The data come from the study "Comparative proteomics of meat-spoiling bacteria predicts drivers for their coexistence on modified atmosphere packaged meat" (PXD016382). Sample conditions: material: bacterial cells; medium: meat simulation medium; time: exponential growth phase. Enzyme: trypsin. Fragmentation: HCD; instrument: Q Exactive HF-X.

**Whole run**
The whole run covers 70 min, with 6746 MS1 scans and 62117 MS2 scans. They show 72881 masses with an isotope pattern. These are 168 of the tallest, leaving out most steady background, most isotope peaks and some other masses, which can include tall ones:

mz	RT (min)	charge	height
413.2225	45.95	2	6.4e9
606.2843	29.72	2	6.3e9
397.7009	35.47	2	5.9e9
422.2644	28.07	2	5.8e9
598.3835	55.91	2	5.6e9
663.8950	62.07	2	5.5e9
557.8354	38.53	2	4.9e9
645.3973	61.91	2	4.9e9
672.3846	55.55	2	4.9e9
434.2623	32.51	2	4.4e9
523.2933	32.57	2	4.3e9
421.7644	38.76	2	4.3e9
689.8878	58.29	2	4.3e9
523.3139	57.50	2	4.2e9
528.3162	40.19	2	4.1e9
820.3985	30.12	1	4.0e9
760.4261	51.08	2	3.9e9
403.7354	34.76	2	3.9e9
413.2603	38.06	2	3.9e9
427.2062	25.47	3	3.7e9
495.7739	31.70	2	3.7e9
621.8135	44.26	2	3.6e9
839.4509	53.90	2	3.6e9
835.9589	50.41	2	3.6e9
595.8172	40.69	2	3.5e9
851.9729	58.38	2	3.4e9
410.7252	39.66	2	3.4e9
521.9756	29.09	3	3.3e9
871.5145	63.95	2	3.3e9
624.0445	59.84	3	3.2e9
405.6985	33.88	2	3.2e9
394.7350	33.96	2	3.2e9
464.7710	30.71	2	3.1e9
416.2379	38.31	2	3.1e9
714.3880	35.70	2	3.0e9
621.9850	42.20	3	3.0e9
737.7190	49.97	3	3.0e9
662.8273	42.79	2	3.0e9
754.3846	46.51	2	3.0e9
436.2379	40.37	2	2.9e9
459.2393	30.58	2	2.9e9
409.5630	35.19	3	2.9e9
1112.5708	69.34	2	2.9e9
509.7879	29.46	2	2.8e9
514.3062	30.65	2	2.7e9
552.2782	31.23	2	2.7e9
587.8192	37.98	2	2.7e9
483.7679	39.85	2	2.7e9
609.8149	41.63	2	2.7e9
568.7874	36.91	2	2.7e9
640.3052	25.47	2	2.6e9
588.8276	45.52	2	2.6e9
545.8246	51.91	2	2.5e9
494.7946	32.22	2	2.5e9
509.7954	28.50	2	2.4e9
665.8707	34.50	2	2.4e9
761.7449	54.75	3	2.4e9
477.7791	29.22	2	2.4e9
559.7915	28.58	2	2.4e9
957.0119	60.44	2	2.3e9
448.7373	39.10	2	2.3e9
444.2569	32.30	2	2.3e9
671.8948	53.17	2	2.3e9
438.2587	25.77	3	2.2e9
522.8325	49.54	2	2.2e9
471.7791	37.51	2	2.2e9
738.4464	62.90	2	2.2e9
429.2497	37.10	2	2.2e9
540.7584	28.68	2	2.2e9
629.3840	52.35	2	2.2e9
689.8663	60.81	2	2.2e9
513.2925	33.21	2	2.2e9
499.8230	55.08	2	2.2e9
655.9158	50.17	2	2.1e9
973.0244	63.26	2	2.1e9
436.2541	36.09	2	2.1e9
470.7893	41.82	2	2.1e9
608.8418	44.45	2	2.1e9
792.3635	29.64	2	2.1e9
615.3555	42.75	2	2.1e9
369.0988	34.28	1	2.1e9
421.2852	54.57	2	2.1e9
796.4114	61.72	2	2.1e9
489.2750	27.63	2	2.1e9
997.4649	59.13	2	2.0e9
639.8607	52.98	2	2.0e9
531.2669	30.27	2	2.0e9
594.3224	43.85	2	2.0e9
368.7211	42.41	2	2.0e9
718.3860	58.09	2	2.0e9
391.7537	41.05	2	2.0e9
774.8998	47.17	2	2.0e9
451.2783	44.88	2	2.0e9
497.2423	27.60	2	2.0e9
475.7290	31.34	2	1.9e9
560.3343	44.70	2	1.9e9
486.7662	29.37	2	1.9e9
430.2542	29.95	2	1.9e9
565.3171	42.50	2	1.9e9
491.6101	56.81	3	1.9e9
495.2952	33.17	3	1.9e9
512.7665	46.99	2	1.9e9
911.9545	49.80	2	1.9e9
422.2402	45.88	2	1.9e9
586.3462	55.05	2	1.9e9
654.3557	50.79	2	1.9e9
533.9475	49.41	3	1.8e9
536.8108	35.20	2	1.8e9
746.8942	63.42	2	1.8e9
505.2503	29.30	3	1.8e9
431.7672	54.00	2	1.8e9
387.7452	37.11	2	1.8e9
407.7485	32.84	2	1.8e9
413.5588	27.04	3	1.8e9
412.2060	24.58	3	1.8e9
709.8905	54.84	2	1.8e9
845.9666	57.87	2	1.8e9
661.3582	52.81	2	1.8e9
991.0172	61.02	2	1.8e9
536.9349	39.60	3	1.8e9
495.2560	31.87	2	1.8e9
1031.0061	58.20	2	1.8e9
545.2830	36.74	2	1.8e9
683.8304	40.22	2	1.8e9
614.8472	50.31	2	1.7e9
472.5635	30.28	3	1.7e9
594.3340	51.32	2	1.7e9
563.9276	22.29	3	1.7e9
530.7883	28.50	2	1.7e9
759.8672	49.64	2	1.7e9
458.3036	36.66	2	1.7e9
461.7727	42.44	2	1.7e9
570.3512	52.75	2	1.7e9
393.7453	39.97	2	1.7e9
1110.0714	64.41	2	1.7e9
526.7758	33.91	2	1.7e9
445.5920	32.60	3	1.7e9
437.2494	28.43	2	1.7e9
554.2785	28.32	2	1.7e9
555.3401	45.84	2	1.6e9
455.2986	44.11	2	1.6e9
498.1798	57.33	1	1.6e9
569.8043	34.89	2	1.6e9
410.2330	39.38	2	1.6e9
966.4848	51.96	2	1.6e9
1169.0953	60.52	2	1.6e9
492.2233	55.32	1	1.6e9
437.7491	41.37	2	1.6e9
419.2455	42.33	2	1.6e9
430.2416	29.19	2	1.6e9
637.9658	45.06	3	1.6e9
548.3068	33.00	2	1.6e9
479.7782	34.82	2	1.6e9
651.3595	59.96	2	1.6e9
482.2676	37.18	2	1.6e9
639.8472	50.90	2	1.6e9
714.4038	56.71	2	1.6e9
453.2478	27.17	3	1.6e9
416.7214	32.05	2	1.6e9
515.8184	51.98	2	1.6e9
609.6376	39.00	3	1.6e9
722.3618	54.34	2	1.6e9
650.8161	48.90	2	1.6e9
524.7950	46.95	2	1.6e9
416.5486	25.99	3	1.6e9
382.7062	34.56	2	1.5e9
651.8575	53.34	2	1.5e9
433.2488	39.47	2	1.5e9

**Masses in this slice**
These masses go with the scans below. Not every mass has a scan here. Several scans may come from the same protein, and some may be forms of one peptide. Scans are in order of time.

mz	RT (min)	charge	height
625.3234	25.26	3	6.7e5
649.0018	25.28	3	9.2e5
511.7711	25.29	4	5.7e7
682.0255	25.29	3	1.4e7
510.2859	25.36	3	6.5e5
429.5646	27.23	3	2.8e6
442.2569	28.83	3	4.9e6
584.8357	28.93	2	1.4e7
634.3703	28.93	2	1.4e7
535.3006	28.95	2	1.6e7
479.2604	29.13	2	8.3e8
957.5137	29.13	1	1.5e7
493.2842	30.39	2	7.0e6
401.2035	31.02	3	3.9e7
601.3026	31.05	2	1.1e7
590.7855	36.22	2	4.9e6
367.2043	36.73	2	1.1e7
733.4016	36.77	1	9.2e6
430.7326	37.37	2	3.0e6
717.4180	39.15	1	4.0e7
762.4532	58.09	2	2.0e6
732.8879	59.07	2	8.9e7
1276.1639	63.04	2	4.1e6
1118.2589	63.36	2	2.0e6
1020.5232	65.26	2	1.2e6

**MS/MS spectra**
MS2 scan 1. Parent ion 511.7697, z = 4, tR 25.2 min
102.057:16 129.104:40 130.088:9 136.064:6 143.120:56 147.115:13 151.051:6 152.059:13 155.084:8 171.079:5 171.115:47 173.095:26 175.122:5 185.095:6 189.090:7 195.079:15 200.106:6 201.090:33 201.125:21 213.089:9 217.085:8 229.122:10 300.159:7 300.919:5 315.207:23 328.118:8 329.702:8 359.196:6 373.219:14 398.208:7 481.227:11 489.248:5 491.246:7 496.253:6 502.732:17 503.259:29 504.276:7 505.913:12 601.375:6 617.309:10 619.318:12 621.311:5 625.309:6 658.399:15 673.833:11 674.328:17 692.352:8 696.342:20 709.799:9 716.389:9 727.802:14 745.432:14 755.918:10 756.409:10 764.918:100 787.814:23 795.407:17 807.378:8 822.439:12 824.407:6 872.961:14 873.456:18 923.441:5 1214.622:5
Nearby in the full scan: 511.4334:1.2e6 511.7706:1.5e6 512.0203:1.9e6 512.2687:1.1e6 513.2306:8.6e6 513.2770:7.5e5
Labelled peaks: 147.115 y1 +K, 315.207 y3 +PA, 601.375 y6 +GTK, 658.399 y7 +G, 329.702 y7²⁺, 745.432 y8 +S, 373.219 y8²⁺, 716.389 y15²⁺, 764.918 y16²⁺ +P, 822.439 y17²⁺ +D, 872.961 y18²⁺ +T, 171.115 b2 +VA, 300.159 b3 +E, 129.104 y1-H2O, 130.088 y1-NH3, 201.125 y2-NH3, 755.918 y16-H2O²⁺, 756.409 y16-NH3²⁺, 143.120 a2, 155.084 int. PG, 171.079 int. TS-H2O, 173.095 int. AE-CO, 185.095 int. DP-CO, 189.090 int. TS, 201.090 int. AE, 213.089 int. DP, 217.085 int. TD, 102.057 imm(E), 873.456 y18²⁺ iso1
Peptide: VAETDPGIRGDTSSGGTKPAK (90%)
Source protein: Elongation factor P (efp, A0A2R8A278)

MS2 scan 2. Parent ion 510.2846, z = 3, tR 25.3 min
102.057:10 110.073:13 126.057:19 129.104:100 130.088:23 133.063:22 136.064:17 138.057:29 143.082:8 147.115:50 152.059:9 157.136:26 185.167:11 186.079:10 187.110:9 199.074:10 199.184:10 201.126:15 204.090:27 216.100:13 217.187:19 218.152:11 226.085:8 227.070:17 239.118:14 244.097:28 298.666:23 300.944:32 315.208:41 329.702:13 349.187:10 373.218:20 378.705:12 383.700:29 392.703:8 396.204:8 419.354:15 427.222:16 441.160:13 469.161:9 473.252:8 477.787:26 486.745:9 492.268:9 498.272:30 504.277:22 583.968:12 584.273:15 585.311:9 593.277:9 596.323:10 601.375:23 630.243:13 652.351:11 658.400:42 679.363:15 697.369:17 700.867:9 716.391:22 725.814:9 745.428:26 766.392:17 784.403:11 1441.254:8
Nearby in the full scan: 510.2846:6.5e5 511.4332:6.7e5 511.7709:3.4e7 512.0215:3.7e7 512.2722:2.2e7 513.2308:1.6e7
Against scan 1, this peptide measures about 515.22 Da lighter. Shared peaks include scan 1's y1, y3, y6, y7, y7²⁺, y8, y8²⁺ and y15²⁺.
Labelled peaks: 147.115 y1 +K, 218.152 y2 +A, 315.208 y3 +P, 601.375 y6 +GTK, 658.400 y7 +G, 329.702 y7²⁺, 745.428 y8 +S, 373.218 y8²⁺, 716.391 y15²⁺, 596.323 b6, 298.666 b6²⁺, 697.369 b7 +T, 349.187 b7²⁺, 784.403 b8 +S, 392.703 b8²⁺, 129.104 y1-H2O, 130.088 y1-NH3, 201.126 y2-NH3, 679.363 b7-H2O, 766.392 b8-H2O, 383.700 b8-H2O²⁺, 427.222 b9-H2O²⁺, 504.277 precursor-H2O³⁺, 216.100 int. GGT
Peptide: PGIRGDTSSGGTKPAK (99%)
Source protein: Elongation factor P (efp, A0A2R8A278)

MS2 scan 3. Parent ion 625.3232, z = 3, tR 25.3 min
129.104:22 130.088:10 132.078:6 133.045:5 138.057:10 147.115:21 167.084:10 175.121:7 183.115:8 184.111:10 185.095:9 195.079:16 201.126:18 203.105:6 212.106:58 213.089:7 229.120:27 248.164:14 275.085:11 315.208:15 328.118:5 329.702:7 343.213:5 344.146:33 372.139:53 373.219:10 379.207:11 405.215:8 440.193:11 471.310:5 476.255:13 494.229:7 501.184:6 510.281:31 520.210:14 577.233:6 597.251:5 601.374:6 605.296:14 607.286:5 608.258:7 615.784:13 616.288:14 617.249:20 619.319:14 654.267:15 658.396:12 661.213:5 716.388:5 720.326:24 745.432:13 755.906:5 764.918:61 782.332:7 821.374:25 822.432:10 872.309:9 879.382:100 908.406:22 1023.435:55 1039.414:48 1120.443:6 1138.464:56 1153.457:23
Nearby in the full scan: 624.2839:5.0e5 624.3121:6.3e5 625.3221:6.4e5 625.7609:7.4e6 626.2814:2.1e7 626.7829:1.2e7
Relative to scan 1, the neutral mass is about 170.10 Da lighter. The two peak together, so the shorter may have broken off the longer in the ion source. Recurring here: scan 1's y6, y7, y7²⁺, y8, y8²⁺, y15²⁺, y16²⁺ and y17²⁺.
Labelled peaks: 147.115 y1 +K, 315.208 y3 +PA, 601.374 y6 +GTK, 658.396 y7 +G, 329.702 y7²⁺, 745.432 y8 +S, 373.219 y8²⁺, 716.388 y15²⁺, 764.918 y16²⁺ +P, 510.281 y16³⁺, 822.432 y17²⁺ +D, 129.104 y1-H2O, 130.088 y1-NH3, 201.126 y2-NH3, 755.906 y16-H2O²⁺, 213.089 b2-H2O, 328.118 b3-H2O, 203.105 a2, 619.319 precursor-H2O³⁺
Peptide: ETDPGIRGDTSSGGTKPAK (90%)
Source protein: Elongation factor P (efp, A0A2R8A278)

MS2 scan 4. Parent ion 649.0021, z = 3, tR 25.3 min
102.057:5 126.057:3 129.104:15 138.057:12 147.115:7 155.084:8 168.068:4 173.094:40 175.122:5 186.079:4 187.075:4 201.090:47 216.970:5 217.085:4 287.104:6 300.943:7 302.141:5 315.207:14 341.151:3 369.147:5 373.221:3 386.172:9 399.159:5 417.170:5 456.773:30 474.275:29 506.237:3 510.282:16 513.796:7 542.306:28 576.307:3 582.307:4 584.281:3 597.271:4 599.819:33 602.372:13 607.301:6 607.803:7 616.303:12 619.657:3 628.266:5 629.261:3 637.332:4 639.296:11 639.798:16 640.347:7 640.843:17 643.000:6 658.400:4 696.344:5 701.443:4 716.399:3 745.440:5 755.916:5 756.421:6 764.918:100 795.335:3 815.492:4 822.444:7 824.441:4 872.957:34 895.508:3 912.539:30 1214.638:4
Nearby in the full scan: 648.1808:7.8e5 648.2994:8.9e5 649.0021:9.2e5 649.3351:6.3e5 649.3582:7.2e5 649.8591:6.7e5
Relative to scan 3, the neutral mass is about 71.04 Da heavier. The two peak together, so the shorter may have broken off the longer in the ion source. Shared peaks include that scan's y1, y3, y7, y8, y8²⁺, y15²⁺, y16²⁺ and y17²⁺.
Labelled peaks: 147.115 y1 +K, 315.207 y3 +PA, 658.400 y7, 745.440 y8 +S, 373.221 y8²⁺, 716.399 y15²⁺, 764.918 y16²⁺ +P, 822.444 y17²⁺ +D, 872.957 y18²⁺ +T, 582.307 y18³⁺, 201.090 b2 +AE, 302.141 b3 +T, 417.170 b4 +D, 129.104 y1-H2O, 755.916 y16-H2O²⁺, 399.159 b4-H2O, 173.094 a2, 643.000 precursor-H2O³⁺, 102.057 imm(E), 756.421 y16-H2O²⁺ iso1
Peptide: AETDPGIRGDTSSGGTKPAK (90%)
Source protein: Elongation factor P (efp, A0A2R8A278)

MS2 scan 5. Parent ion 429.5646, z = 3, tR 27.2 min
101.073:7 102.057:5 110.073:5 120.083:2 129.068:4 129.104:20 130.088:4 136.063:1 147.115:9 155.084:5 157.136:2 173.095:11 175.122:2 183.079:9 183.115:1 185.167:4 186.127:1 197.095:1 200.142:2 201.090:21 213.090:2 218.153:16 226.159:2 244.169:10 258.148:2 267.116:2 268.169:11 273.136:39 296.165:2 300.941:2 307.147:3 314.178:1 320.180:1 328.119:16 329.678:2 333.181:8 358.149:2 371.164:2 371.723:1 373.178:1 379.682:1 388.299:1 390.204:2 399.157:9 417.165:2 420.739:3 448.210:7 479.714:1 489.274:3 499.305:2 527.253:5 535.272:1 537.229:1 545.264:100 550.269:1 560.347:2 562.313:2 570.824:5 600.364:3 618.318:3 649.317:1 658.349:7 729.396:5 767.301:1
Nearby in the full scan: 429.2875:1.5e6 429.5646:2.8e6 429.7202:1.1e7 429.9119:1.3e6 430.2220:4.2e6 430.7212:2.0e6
Labelled peaks: -
Peptide: unassigned

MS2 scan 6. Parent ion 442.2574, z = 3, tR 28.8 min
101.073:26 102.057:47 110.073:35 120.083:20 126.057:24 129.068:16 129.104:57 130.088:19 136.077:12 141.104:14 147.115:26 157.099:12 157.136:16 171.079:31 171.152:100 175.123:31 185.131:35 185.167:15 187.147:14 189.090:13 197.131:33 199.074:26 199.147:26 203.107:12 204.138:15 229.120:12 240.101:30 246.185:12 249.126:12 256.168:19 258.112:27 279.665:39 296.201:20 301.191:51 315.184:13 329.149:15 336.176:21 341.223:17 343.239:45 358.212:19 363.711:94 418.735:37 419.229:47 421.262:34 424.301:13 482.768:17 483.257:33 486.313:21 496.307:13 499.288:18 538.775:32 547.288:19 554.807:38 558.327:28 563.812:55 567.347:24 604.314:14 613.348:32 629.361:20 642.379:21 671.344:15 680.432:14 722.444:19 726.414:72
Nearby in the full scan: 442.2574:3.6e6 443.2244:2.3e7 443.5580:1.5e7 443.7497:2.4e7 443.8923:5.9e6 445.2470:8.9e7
Labelled peaks: 147.115 y1 +K, 204.138 y2 +G, 301.191 y3 +P, 486.313 y4 +K[Carbamidomethyl], 722.444 y6 +HV, 499.288 y8²⁺ +FQ, 563.812 y9²⁺ +E, 613.348 y10²⁺ +V, 199.147 b2 +VV, 129.104 y1-H2O, 130.088 y1-NH3, 554.807 y9-H2O²⁺, 171.152 a2, 101.073 imm(Q), 102.057 imm(E), 110.073 imm(H), 120.083 imm(F)
Peptide: VVEFQHVK[Carbamidomethyl]PGK (65%) / VVEFQH[Carbamidomethyl]VKPGK (10%)
Same sequence; the site is what is uncertain.
Source protein: Elongation factor P (efp, A0A2R8A278), if the peptide is right

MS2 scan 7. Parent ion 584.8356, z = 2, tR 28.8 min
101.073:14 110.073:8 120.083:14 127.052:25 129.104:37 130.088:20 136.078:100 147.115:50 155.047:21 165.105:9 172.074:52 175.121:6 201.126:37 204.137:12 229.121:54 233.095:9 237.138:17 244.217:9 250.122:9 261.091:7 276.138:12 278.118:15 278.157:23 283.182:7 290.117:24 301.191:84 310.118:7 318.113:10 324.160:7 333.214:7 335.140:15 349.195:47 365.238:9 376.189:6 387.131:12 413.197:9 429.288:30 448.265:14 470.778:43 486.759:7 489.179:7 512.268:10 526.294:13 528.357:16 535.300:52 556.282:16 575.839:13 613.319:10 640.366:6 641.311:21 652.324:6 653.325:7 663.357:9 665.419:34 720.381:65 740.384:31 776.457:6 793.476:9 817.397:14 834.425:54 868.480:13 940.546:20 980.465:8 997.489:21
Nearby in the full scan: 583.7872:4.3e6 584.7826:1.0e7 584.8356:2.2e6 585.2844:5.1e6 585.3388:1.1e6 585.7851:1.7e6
Labelled peaks: 147.115 y1 +K, 204.137 y2 +G, 301.191 y3 +P, 429.288 y4 +K, 528.357 y5 +V, 665.419 y6 +H, 333.214 y6²⁺, 793.476 y7 +Q, 940.546 y8 +F, 470.778 y8²⁺, 535.300 y9²⁺ +E, 229.121 b2 +VE, 376.189 b3 +F, 641.311 b5 +QH, 740.384 b6 +V, 868.480 b7 +K, 129.104 y1-H2O, 130.088 y1-NH3, 283.182 y3-H2O, 776.457 y7-NH3, 526.294 y9-H2O²⁺, 201.126 a2, 613.319 a5, 237.138 int. HV, 276.138 int. FQ, 365.238 int. HVK, 413.197 int. FQH, 512.268 int. FQHV, 101.073 imm(Q), 110.073 imm(H), 120.083 imm(F)
Peptide: VEFQHVKPGK (99%)
Source protein: Elongation factor P (efp, A0A2R8A278)

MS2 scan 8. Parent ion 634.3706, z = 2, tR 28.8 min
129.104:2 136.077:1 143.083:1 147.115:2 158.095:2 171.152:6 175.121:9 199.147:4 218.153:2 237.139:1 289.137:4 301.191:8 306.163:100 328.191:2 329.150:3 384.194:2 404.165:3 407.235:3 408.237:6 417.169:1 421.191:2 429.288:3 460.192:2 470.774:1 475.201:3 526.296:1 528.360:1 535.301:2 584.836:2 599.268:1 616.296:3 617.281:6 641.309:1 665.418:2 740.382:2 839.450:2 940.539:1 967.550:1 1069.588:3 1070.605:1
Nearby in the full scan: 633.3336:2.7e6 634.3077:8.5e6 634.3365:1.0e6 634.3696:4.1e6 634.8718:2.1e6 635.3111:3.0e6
Relative to scan 7, the neutral mass is about 99.07 Da heavier. The two peak together, so the shorter may have broken off the longer in the ion source. Shared peaks include that scan's y1, y3, y4, y5, y6, y8, y8²⁺ and y9²⁺. Moved by the same mass: that scan's b2 to 328.191 (b3 here), b5 to 740.382 (b6 here), b6 to 839.450 (b7 here), b7 to 967.550 (b8 here).
Labelled peaks: 147.115 y1 +K, 301.191 y3 +PG, 429.288 y4 +K, 528.360 y5 +V, 665.418 y6 +H, 940.539 y8 +FQ, 470.774 y8²⁺, 1069.588 y9 +E, 535.301 y9²⁺, 584.836 y10²⁺ +V, 199.147 b2 +VV, 328.191 b3 +E, 740.382 b6 +FQH, 839.450 b7 +V, 967.550 b8 +K, 129.104 y1-H2O, 526.296 y9-H2O²⁺, 171.152 a2
Peptide: VVEFQHVKPGK (99%)
Source protein: Elongation factor P (efp, A0A2R8A278)

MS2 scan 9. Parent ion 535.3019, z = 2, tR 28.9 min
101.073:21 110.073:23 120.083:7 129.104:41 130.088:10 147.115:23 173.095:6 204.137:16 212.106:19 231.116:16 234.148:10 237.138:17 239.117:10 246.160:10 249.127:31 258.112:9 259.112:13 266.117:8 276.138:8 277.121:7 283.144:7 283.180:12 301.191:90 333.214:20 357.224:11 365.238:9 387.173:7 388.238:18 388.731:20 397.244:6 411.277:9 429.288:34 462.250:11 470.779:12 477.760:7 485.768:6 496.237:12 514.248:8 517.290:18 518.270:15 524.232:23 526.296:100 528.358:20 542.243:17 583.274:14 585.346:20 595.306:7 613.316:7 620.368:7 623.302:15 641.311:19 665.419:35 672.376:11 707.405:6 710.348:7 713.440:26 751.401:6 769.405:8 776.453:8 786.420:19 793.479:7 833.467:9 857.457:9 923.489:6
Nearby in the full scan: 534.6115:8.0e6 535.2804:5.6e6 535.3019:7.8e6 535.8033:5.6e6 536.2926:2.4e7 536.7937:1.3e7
Relative to scan 7, the neutral mass is about 99.07 Da lighter. The two peak together, so the shorter may have broken off the longer in the ion source. Recurring here: scan 7's y2, y3, y4, y5, y6, y6²⁺, y7 and y8²⁺. Shifted by that mass: scan 7's b3 to 277.121 (b2 here), b5 to 542.243 (b4 here), b6 to 641.311 (b5 here), b7 to 769.405 (b6 here).
Labelled peaks: 147.115 y1 +K, 204.137 y2 +G, 301.191 y3 +P, 429.288 y4 +K, 528.358 y5 +V, 665.419 y6 +H, 333.214 y6²⁺, 793.479 y7 +Q, 397.244 y7²⁺, 470.779 y8²⁺ +F, 277.121 b2 +EF, 542.243 b4 +QH, 641.311 b5 +V, 769.405 b6 +K, 923.489 b8 +PG, 462.250 b8²⁺, 129.104 y1-H2O, 130.088 y1-NH3, 283.180 y3-H2O, 411.277 y4-H2O, 776.453 y7-NH3, 388.731 y7-NH3²⁺, 259.112 b2-H2O, 387.173 b3-H2O, 524.232 b4-H2O, 623.302 b5-H2O, 751.401 b6-H2O, 249.127 a2, 514.248 a4, 613.316 a5, 526.296 precursor-H2O²⁺, 237.138 int. HV, 276.138 int. FQ, 101.073 imm(Q), 110.073 imm(H), 120.083 imm(F)
Peptide: EFQHVKPGK (99%)
Source protein: Elongation factor P (efp, A0A2R8A278)

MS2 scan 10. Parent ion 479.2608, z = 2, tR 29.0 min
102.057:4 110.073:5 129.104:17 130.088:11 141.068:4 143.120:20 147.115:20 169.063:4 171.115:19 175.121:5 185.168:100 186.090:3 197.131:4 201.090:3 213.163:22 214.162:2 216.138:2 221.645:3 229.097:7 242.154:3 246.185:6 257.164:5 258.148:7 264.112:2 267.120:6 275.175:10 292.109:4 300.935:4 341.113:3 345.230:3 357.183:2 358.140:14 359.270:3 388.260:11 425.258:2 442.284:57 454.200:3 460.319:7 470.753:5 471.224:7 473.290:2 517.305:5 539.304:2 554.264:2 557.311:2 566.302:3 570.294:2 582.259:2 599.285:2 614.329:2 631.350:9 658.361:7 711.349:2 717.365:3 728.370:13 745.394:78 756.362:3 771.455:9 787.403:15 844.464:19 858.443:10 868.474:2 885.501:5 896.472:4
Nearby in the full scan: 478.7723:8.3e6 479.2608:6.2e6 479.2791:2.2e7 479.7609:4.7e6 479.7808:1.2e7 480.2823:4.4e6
Labelled peaks: 175.121 y1 +R, 345.230 y3 +GI, 442.284 y4 +P, 221.645 y4²⁺, 557.311 y5 +D, 658.361 y6 +T, 787.403 y7 +E, 858.443 y8 +A, 171.115 b2 +VA, 425.258 y4-NH3, 539.304 y5-H2O, 143.120 a2, 102.057 imm(E)
Peptide: VAETDPGIR (99%)
Source protein: Elongation factor P (efp, A0A2R8A278)

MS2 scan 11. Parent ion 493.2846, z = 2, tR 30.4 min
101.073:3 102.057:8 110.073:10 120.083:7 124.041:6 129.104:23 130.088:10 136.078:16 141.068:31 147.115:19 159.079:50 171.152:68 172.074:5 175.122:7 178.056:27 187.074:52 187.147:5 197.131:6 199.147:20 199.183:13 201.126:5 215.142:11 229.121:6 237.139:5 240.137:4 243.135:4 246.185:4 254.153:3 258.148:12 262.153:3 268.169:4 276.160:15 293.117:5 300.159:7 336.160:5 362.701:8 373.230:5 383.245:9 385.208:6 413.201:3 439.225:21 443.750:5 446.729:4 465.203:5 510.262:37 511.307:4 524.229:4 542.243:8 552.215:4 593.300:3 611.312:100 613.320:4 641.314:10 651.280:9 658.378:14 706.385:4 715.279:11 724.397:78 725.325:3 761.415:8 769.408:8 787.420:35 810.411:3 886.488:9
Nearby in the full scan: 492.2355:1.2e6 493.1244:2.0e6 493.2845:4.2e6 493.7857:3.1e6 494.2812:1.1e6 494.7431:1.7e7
Compared with scan 8, this peptide measures about 282.17 Da lighter. Shared peaks include that scan's b2 and y1. Moved by the same mass, divided by the ion's charge: that scan's y5 to 246.185 (y2 here), y6 to 383.245 (y3 here), y8 to 658.378 (y5 here), y9 to 787.420 (y6 here), y10²⁺ to 443.750 (y7²⁺ here).
Labelled peaks: 147.115 y1 +K, 246.185 y2 +V, 383.245 y3 +H, 511.307 y4 +Q, 658.378 y5 +F, 787.420 y6 +E, 886.488 y7 +V, 443.750 y7²⁺, 199.147 b2 +VV, 129.104 y1-H2O, 130.088 y1-NH3, 769.408 y6-H2O, 385.208 y6-H2O²⁺, 171.152 a2, 413.201 int. FQH, 542.243 int. EFQH, 101.073 imm(Q), 102.057 imm(E), 110.073 imm(H), 120.083 imm(F)
Peptide: VVEFQHVK (99%)
Source protein: Elongation factor P (efp, A0A2R8A278)

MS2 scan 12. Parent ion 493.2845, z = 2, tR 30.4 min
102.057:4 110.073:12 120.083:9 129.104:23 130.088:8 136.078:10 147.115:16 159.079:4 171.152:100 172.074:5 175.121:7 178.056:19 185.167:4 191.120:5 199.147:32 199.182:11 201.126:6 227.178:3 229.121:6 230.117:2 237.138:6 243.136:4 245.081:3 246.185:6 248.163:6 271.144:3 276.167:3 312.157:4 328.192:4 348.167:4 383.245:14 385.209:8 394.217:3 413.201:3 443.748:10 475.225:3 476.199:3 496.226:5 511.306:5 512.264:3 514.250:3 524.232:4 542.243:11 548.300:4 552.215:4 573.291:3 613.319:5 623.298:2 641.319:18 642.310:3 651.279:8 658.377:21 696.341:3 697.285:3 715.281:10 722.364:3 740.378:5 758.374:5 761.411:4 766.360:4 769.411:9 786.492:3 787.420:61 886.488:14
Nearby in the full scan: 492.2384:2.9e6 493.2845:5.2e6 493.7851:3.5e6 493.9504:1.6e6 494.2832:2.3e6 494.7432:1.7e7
Same precursor as scan 11 and at about the same time. Recurring here: scan 11's y1, y2, y3, y4, y5, y6, y7 and y7²⁺.
Labelled peaks: 147.115 y1 +K, 246.185 y2 +V, 383.245 y3 +H, 511.306 y4 +Q, 658.377 y5 +F, 787.420 y6 +E, 394.217 y6²⁺, 886.488 y7 +V, 443.748 y7²⁺, 199.147 b2 +VV, 328.192 b3 +E, 740.378 b6 +FQH, 129.104 y1-H2O, 130.088 y1-NH3, 769.411 y6-H2O, 385.209 y6-H2O²⁺, 171.152 a2, 201.126 int. VE-CO, 229.121 int. VE, 237.138 int. HV, 413.201 int. FQH, 542.243 int. EFQH, 102.057 imm(E), 110.073 imm(H), 120.083 imm(F)
Peptide: VVEFQHVK (99%)
Source protein: Elongation factor P (efp, A0A2R8A278)

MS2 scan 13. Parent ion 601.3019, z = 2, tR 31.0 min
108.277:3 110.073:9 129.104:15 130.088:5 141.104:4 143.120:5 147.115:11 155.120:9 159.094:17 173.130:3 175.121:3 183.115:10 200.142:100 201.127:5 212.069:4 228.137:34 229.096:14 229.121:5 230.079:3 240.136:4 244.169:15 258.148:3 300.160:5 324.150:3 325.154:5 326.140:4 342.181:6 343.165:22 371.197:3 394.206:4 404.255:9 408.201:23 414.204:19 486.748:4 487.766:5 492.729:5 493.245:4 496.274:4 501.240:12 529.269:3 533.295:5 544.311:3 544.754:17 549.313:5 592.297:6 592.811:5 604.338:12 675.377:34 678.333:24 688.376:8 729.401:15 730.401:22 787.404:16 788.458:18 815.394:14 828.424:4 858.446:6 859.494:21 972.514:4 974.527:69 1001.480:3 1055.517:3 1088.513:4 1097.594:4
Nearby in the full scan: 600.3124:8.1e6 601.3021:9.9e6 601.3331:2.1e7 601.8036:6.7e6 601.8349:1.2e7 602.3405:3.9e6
Labelled peaks: 147.115 y1 +K, 493.245 y4 +SC[Carbamidomethyl]V, 678.333 y6 +GQ, 815.394 y7 +H, 408.201 y7²⁺, 1001.480 y8 +W, 501.240 y8²⁺, 1088.513 y9 +S, 544.754 y9²⁺, 201.127 b2 +IS, 129.104 y1-H2O, 130.088 y1-NH3, 492.729 y8-NH3²⁺, 183.115 b2-H2O, 173.130 a2, 592.297 precursor-H2O²⁺, 110.073 imm(H), 159.094 imm(W)
Peptide: ISWHGQSC[Carbamidomethyl]VK (99%)
Source protein: UPF0173 metal-dependent hydrolase CKN69_12345 (CKN69_12345, A0A5F0MD53)

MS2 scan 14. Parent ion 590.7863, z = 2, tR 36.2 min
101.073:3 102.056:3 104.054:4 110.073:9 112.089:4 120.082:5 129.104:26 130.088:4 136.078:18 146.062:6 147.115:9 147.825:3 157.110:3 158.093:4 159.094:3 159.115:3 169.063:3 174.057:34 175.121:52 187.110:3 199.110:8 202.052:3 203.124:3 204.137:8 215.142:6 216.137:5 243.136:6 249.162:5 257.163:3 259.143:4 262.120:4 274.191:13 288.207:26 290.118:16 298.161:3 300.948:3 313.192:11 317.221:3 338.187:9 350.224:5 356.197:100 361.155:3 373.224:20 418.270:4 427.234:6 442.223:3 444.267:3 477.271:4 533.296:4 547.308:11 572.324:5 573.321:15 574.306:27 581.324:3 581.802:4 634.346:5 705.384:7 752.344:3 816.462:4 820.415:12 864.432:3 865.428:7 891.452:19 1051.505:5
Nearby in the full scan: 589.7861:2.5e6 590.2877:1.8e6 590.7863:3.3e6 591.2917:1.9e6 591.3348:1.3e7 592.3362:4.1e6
Labelled peaks: -
Peptide: no peptide assigned

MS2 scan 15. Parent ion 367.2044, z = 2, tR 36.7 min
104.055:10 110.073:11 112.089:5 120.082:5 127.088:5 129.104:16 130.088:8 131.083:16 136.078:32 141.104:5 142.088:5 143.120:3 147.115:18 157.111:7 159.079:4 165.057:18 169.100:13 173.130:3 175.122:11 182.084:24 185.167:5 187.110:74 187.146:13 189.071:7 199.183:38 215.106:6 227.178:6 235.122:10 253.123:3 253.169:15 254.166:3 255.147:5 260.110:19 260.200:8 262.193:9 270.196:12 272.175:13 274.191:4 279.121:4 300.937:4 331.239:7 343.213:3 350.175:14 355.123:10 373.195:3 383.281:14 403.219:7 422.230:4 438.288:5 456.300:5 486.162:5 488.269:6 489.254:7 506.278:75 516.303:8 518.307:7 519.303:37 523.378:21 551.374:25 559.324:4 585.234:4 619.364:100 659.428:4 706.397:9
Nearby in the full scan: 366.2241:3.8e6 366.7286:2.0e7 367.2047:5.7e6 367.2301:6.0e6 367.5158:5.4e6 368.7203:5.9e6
Labelled peaks: 147.115 y1 +K, 260.200 y2 +L, 331.239 y3 +A, 519.303 y5 +GM, 215.106 b2 +DV, 129.104 y1-H2O, 130.088 y1-NH3, 187.110 a2, 104.055 imm(M)
Peptide: DVGMALK (90%)
Source protein: UPF0173 metal-dependent hydrolase CKN69_12345 (CKN69_12345, A0A5F0MD53)
Further peaks fit a co-eluting peptide: C[Carbamidomethyl]GHMVLMPR, charge 3, m/z 367.52; its peaks: 175.122 y1, 272.175 y2, 355.123 b3, 403.219 y3, 486.162 b4, 516.303 y4, 585.234 b5

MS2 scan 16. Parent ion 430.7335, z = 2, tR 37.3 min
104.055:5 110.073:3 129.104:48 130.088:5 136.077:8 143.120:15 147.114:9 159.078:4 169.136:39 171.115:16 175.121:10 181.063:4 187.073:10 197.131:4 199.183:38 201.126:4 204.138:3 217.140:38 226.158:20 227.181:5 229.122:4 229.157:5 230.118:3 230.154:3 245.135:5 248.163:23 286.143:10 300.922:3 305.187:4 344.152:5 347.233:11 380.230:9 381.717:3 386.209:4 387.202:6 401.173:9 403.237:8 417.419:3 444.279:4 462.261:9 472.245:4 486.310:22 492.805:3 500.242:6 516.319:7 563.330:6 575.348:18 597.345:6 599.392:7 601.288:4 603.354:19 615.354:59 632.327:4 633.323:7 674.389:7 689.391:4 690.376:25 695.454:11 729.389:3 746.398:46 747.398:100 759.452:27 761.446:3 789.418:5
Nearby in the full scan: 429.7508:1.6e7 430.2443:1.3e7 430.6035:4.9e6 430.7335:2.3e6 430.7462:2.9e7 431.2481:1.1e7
Labelled peaks: 147.114 y1 +K, 204.138 y2 +G, 305.187 y3 +T, 603.354 y6 +NAL, 674.389 y7 +A, 187.073 b2 +DA, 129.104 y1-H2O, 130.088 y1-NH3, 201.126 y4-NH3²⁺, 159.078 a2, 230.118 a3
Peptide: DAANALTGK (90%)
Source protein: Peptidoglycan hydrolase (BTBSAS_20194, A0A2X0QIA0, Brochothrix thermosphacta)
Further peaks fit a co-eluting peptide: LGDLDVTK, charge 2, m/z 430.75; its peaks: 171.115 b2, 248.163 y2, 286.143 b3, 347.233 y3, 462.261 y4, 575.348 y5, 690.376 y6, 747.398 y7

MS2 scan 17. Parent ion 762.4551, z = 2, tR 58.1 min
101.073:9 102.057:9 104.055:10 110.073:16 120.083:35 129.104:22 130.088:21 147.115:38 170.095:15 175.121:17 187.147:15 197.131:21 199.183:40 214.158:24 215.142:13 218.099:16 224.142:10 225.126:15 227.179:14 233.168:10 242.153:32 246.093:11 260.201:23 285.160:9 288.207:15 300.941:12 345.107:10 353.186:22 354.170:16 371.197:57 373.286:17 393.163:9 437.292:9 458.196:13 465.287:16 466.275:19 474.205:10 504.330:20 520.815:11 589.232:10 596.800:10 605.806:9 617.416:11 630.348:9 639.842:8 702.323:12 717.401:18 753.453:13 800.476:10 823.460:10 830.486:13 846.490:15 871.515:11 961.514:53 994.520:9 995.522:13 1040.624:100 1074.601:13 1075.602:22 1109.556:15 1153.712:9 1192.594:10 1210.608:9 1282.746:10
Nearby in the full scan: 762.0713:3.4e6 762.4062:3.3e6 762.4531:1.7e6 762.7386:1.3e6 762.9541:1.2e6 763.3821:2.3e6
Labelled peaks: 147.115 y1 +K, 717.401 y6, 830.486 y7 +I, 1040.624 y9 +PL, 520.815 y9²⁺, 1153.712 y10 +I, 1282.746 y11 +E, 242.153 b2 +QL, 371.197 b3 +E, 129.104 y1-H2O, 130.088 y1-NH3, 224.142 b2-H2O, 225.126 b2-NH3, 353.186 b3-H2O, 354.170 b3-NH3, 466.275 b4-H2O, 101.073 a1, 214.158 a2, 753.453 precursor-H2O²⁺, 102.057 imm(E)
Peptide: QLEIPLITNINQK (75%) / QLEIPLLTNINQK (20%)
Mass alone cannot separate the I and L versions.
Source protein: tRNA(Met) cytidine acetate ligase (tmcAL, A0A7Z8G4C6)

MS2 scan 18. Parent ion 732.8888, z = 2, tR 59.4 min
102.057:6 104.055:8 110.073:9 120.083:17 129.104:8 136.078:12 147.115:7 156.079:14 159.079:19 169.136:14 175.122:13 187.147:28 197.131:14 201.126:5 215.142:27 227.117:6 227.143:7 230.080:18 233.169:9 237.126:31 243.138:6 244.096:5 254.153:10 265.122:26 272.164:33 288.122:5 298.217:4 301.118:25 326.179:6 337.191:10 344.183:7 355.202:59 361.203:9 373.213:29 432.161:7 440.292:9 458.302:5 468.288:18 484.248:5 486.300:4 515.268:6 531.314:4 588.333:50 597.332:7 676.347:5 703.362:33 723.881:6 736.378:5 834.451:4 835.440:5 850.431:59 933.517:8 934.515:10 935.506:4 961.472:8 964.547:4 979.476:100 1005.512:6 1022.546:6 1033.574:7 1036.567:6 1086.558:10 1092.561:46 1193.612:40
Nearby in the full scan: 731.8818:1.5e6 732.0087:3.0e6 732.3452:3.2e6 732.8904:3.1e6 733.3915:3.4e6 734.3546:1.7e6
Labelled peaks: 175.122 y1 +R, 361.203 y2 +W, 531.314 y4 +GI, 588.333 y5 +G, 703.362 y6 +D, 850.431 y7 +F, 979.476 y8 +E, 1092.561 y9 +I, 1193.612 y10 +T, 159.079 b2 +TG, 272.164 b3 +L, 373.213 b4 +T, 486.300 b5 +I, 961.472 y8-H2O, 254.153 b3-H2O, 355.202 b4-H2O, 468.288 b5-H2O, 597.332 b6-H2O, 1086.558 b11-H2O, 458.302 a5, 723.881 precursor-H2O²⁺, 187.147 int. LT-CO, 197.131 int. LT-H2O, 215.142 int. LT, 230.080 int. DGG, 243.138 int. IE, 102.057 imm(E), 120.083 imm(F)
Peptide: TGLTIEFDGGIWR (99%)
Source protein: Elongation factor P (efp, A0A2R8A278)

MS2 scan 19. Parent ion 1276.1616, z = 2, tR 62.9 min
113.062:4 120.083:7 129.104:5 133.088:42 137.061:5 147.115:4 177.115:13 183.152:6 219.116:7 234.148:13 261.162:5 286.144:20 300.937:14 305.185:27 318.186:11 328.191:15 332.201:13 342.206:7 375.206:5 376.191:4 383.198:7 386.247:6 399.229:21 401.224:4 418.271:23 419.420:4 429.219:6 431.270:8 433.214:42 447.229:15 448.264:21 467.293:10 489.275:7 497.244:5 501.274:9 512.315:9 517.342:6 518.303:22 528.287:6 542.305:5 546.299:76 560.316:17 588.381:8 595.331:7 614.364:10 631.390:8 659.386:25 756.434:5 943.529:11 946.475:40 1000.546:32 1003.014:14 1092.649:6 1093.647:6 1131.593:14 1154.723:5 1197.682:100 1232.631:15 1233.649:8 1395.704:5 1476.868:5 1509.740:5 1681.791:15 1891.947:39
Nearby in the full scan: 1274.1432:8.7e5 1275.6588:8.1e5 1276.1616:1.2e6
Labelled peaks: 147.115 y1 +K, 234.148 y2 +S, 305.185 y3 +A, 418.271 y4 +I, 517.342 y5 +V, 588.381 y6 +A, 943.529 y9 +PEE, 1000.546 y10 +G, 1131.593 y11 +M, 1232.631 y12 +T, 1395.704 y13 +Y, 1509.740 y14 +N, 1681.791 y16 +GD, 1891.947 y18 +PI, 946.475 y18²⁺, 1003.014 y19²⁺ +L, 328.191 b3 +IDV, 399.229 b4 +A, 546.299 b5 +F, 659.386 b6 +L, 756.434 b7 +P, 129.104 y1-H2O, 528.287 b5-H2O, 518.303 a5, 631.390 a6, 219.116 int. AF, 261.162 int. FL, 286.144 int. DVA, 318.186 int. VAF, 332.201 int. AFL, 383.198 int. PIGD, 431.270 int. VAFL, 433.214 int. DVAF, 497.244 int. PIGDN, 120.083 imm(F)
Peptide: IDVAFLPIGDNYTMGPEEAVIASK via the M+1 peak (99%)
Source protein: UPF0173 metal-dependent hydrolase CKN69_12345 (CKN69_12345, A0A5F0MD53)

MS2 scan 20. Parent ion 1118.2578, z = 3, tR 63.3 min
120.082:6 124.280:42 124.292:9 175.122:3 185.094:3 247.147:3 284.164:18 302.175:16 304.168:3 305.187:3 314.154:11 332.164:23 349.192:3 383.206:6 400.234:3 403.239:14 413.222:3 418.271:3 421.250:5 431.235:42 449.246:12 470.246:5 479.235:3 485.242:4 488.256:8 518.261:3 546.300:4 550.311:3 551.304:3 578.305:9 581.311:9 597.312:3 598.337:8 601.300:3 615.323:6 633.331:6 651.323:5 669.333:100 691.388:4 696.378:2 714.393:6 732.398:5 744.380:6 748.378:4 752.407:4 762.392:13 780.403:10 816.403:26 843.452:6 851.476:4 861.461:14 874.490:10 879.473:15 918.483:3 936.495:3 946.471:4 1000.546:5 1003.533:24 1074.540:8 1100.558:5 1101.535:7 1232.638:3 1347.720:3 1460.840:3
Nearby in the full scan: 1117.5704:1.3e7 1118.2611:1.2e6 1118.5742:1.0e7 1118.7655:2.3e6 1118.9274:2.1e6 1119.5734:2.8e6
Labelled peaks: 305.187 y3 +ASK, 418.271 y4 +I, 1000.546 y10, 1232.638 y12 +TM, 946.471 y18²⁺, 1460.840 b13, 120.082 imm(F)
Peptide: LIGEFNKIDVAFLPIGDNYTMGPEEAVIASK via the M+1 peak (55%)
Source protein: UPF0173 metal-dependent hydrolase CKN69_12345 (CKN69_12345, A0A5F0MD53), if the peptide is right

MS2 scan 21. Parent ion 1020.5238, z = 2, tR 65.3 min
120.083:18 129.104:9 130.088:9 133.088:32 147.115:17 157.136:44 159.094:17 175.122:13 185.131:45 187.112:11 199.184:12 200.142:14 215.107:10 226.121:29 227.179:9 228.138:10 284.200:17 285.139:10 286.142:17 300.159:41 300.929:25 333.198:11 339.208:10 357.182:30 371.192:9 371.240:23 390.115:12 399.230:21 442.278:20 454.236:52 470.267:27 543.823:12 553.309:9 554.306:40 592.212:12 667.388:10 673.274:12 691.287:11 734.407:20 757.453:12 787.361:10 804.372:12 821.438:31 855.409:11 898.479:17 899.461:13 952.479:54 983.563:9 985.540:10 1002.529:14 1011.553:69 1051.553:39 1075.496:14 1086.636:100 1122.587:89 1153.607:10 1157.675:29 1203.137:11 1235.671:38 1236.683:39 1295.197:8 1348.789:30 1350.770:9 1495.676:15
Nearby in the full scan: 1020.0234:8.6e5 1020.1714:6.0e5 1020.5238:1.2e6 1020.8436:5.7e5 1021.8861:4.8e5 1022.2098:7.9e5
Labelled peaks: 175.122 y1 +R, 734.407 y6, 821.438 y7 +S, 952.479 y8 +M, 1051.553 y9 +V, 1122.587 y10 +A, 1235.671 y11 +I, 592.212 b5, 691.287 b6 +V, 804.372 b7 +L, 673.274 b6-H2O, 284.200 int. IAV, 390.115 int. NC[Carbamidomethyl]D, 120.083 imm(F), 1236.683 y11 iso1
Peptide: TTNC[Carbamidomethyl]DVLIAVMSGNFLQR via the M+1 peak (90%)
Source protein: tRNA(Met) cytidine acetate ligase (tmcAL, A0A7Z8G4C6)

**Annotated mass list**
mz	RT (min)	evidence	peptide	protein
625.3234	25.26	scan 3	ETDPGIRGDTSSGGTKPAK	efp
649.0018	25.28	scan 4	AETDPGIRGDTSSGGTKPAK	efp
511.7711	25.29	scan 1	VAETDPGIRGDTSSGGTKPAK	efp
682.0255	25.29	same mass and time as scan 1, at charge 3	VAETDPGIRGDTSSGGTKPAK	efp
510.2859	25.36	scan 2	PGIRGDTSSGGTKPAK	efp
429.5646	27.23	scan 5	unassigned	-
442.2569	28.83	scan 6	VVEFQHVK[Carbamidomethyl]PGK (uncertain)	efp, if the peptide is right
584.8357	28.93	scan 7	VEFQHVKPGK	efp
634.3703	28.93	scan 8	VVEFQHVKPGK	efp
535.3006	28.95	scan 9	EFQHVKPGK	efp
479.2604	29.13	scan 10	VAETDPGIR	efp
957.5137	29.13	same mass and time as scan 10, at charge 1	VAETDPGIR	efp
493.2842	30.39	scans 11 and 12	VVEFQHVK	efp
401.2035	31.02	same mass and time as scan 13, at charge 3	ISWHGQSC[Carbamidomethyl]VK	UPF0173 metal-dependent hydrolase CKN69_12345 (A0A5F0MD53)
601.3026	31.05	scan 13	ISWHGQSC[Carbamidomethyl]VK	UPF0173 metal-dependent hydrolase CKN69_12345 (A0A5F0MD53)
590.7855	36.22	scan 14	unassigned	-
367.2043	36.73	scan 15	DVGMALK	UPF0173 metal-dependent hydrolase CKN69_12345 (A0A5F0MD53)
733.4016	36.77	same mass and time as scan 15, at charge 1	DVGMALK	UPF0173 metal-dependent hydrolase CKN69_12345 (A0A5F0MD53)
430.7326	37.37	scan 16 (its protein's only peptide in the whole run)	DAANALTGK	Peptidoglycan hydrolase (A0A2X0QIA0) (rests on one peptide)
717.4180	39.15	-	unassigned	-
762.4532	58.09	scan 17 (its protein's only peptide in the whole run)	QLEIPLITNINQK (I or L uncertain)	tmcAL (rests on one peptide)
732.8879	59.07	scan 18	TGLTIEFDGGIWR	efp
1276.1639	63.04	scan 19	IDVAFLPIGDNYTMGPEEAVIASK via the M+1 peak	UPF0173 metal-dependent hydrolase CKN69_12345 (A0A5F0MD53)
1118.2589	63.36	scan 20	LIGEFNKIDVAFLPIGDNYTMGPEEAVIASK via the M+1 peak (uncertain)	UPF0173 metal-dependent hydrolase CKN69_12345 (A0A5F0MD53), if the peptide is right
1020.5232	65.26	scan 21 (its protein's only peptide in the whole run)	TTNC[Carbamidomethyl]DVLIAVMSGNFLQR via the M+1 peak	tmcAL (rests on one peptide)

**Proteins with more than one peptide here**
- Scans 1, 2, 3, 4, 7, 8, 9, 10, 11, 12 and 18: 10 peptides of Elongation factor P (efp, A0A2R8A278). These scans cover residues 9-32 and 133-153 of its 185 residues. Scan 6 may belong here too.
- Scans 13, 15 and 19: 3 peptides of UPF0173 metal-dependent hydrolase CKN69_12345 (CKN69_12345, A0A5F0MD53). These scans cover residues 3-12, 158-181 and 213-219 of its 226 residues. Scan 20 may belong here too.
- Scans 17 and 21: 2 peptides of tRNA(Met) cytidine acetate ligase (tmcAL, A0A7Z8G4C6). These scans cover residues 27-44 and 346-358 of its 394 residues.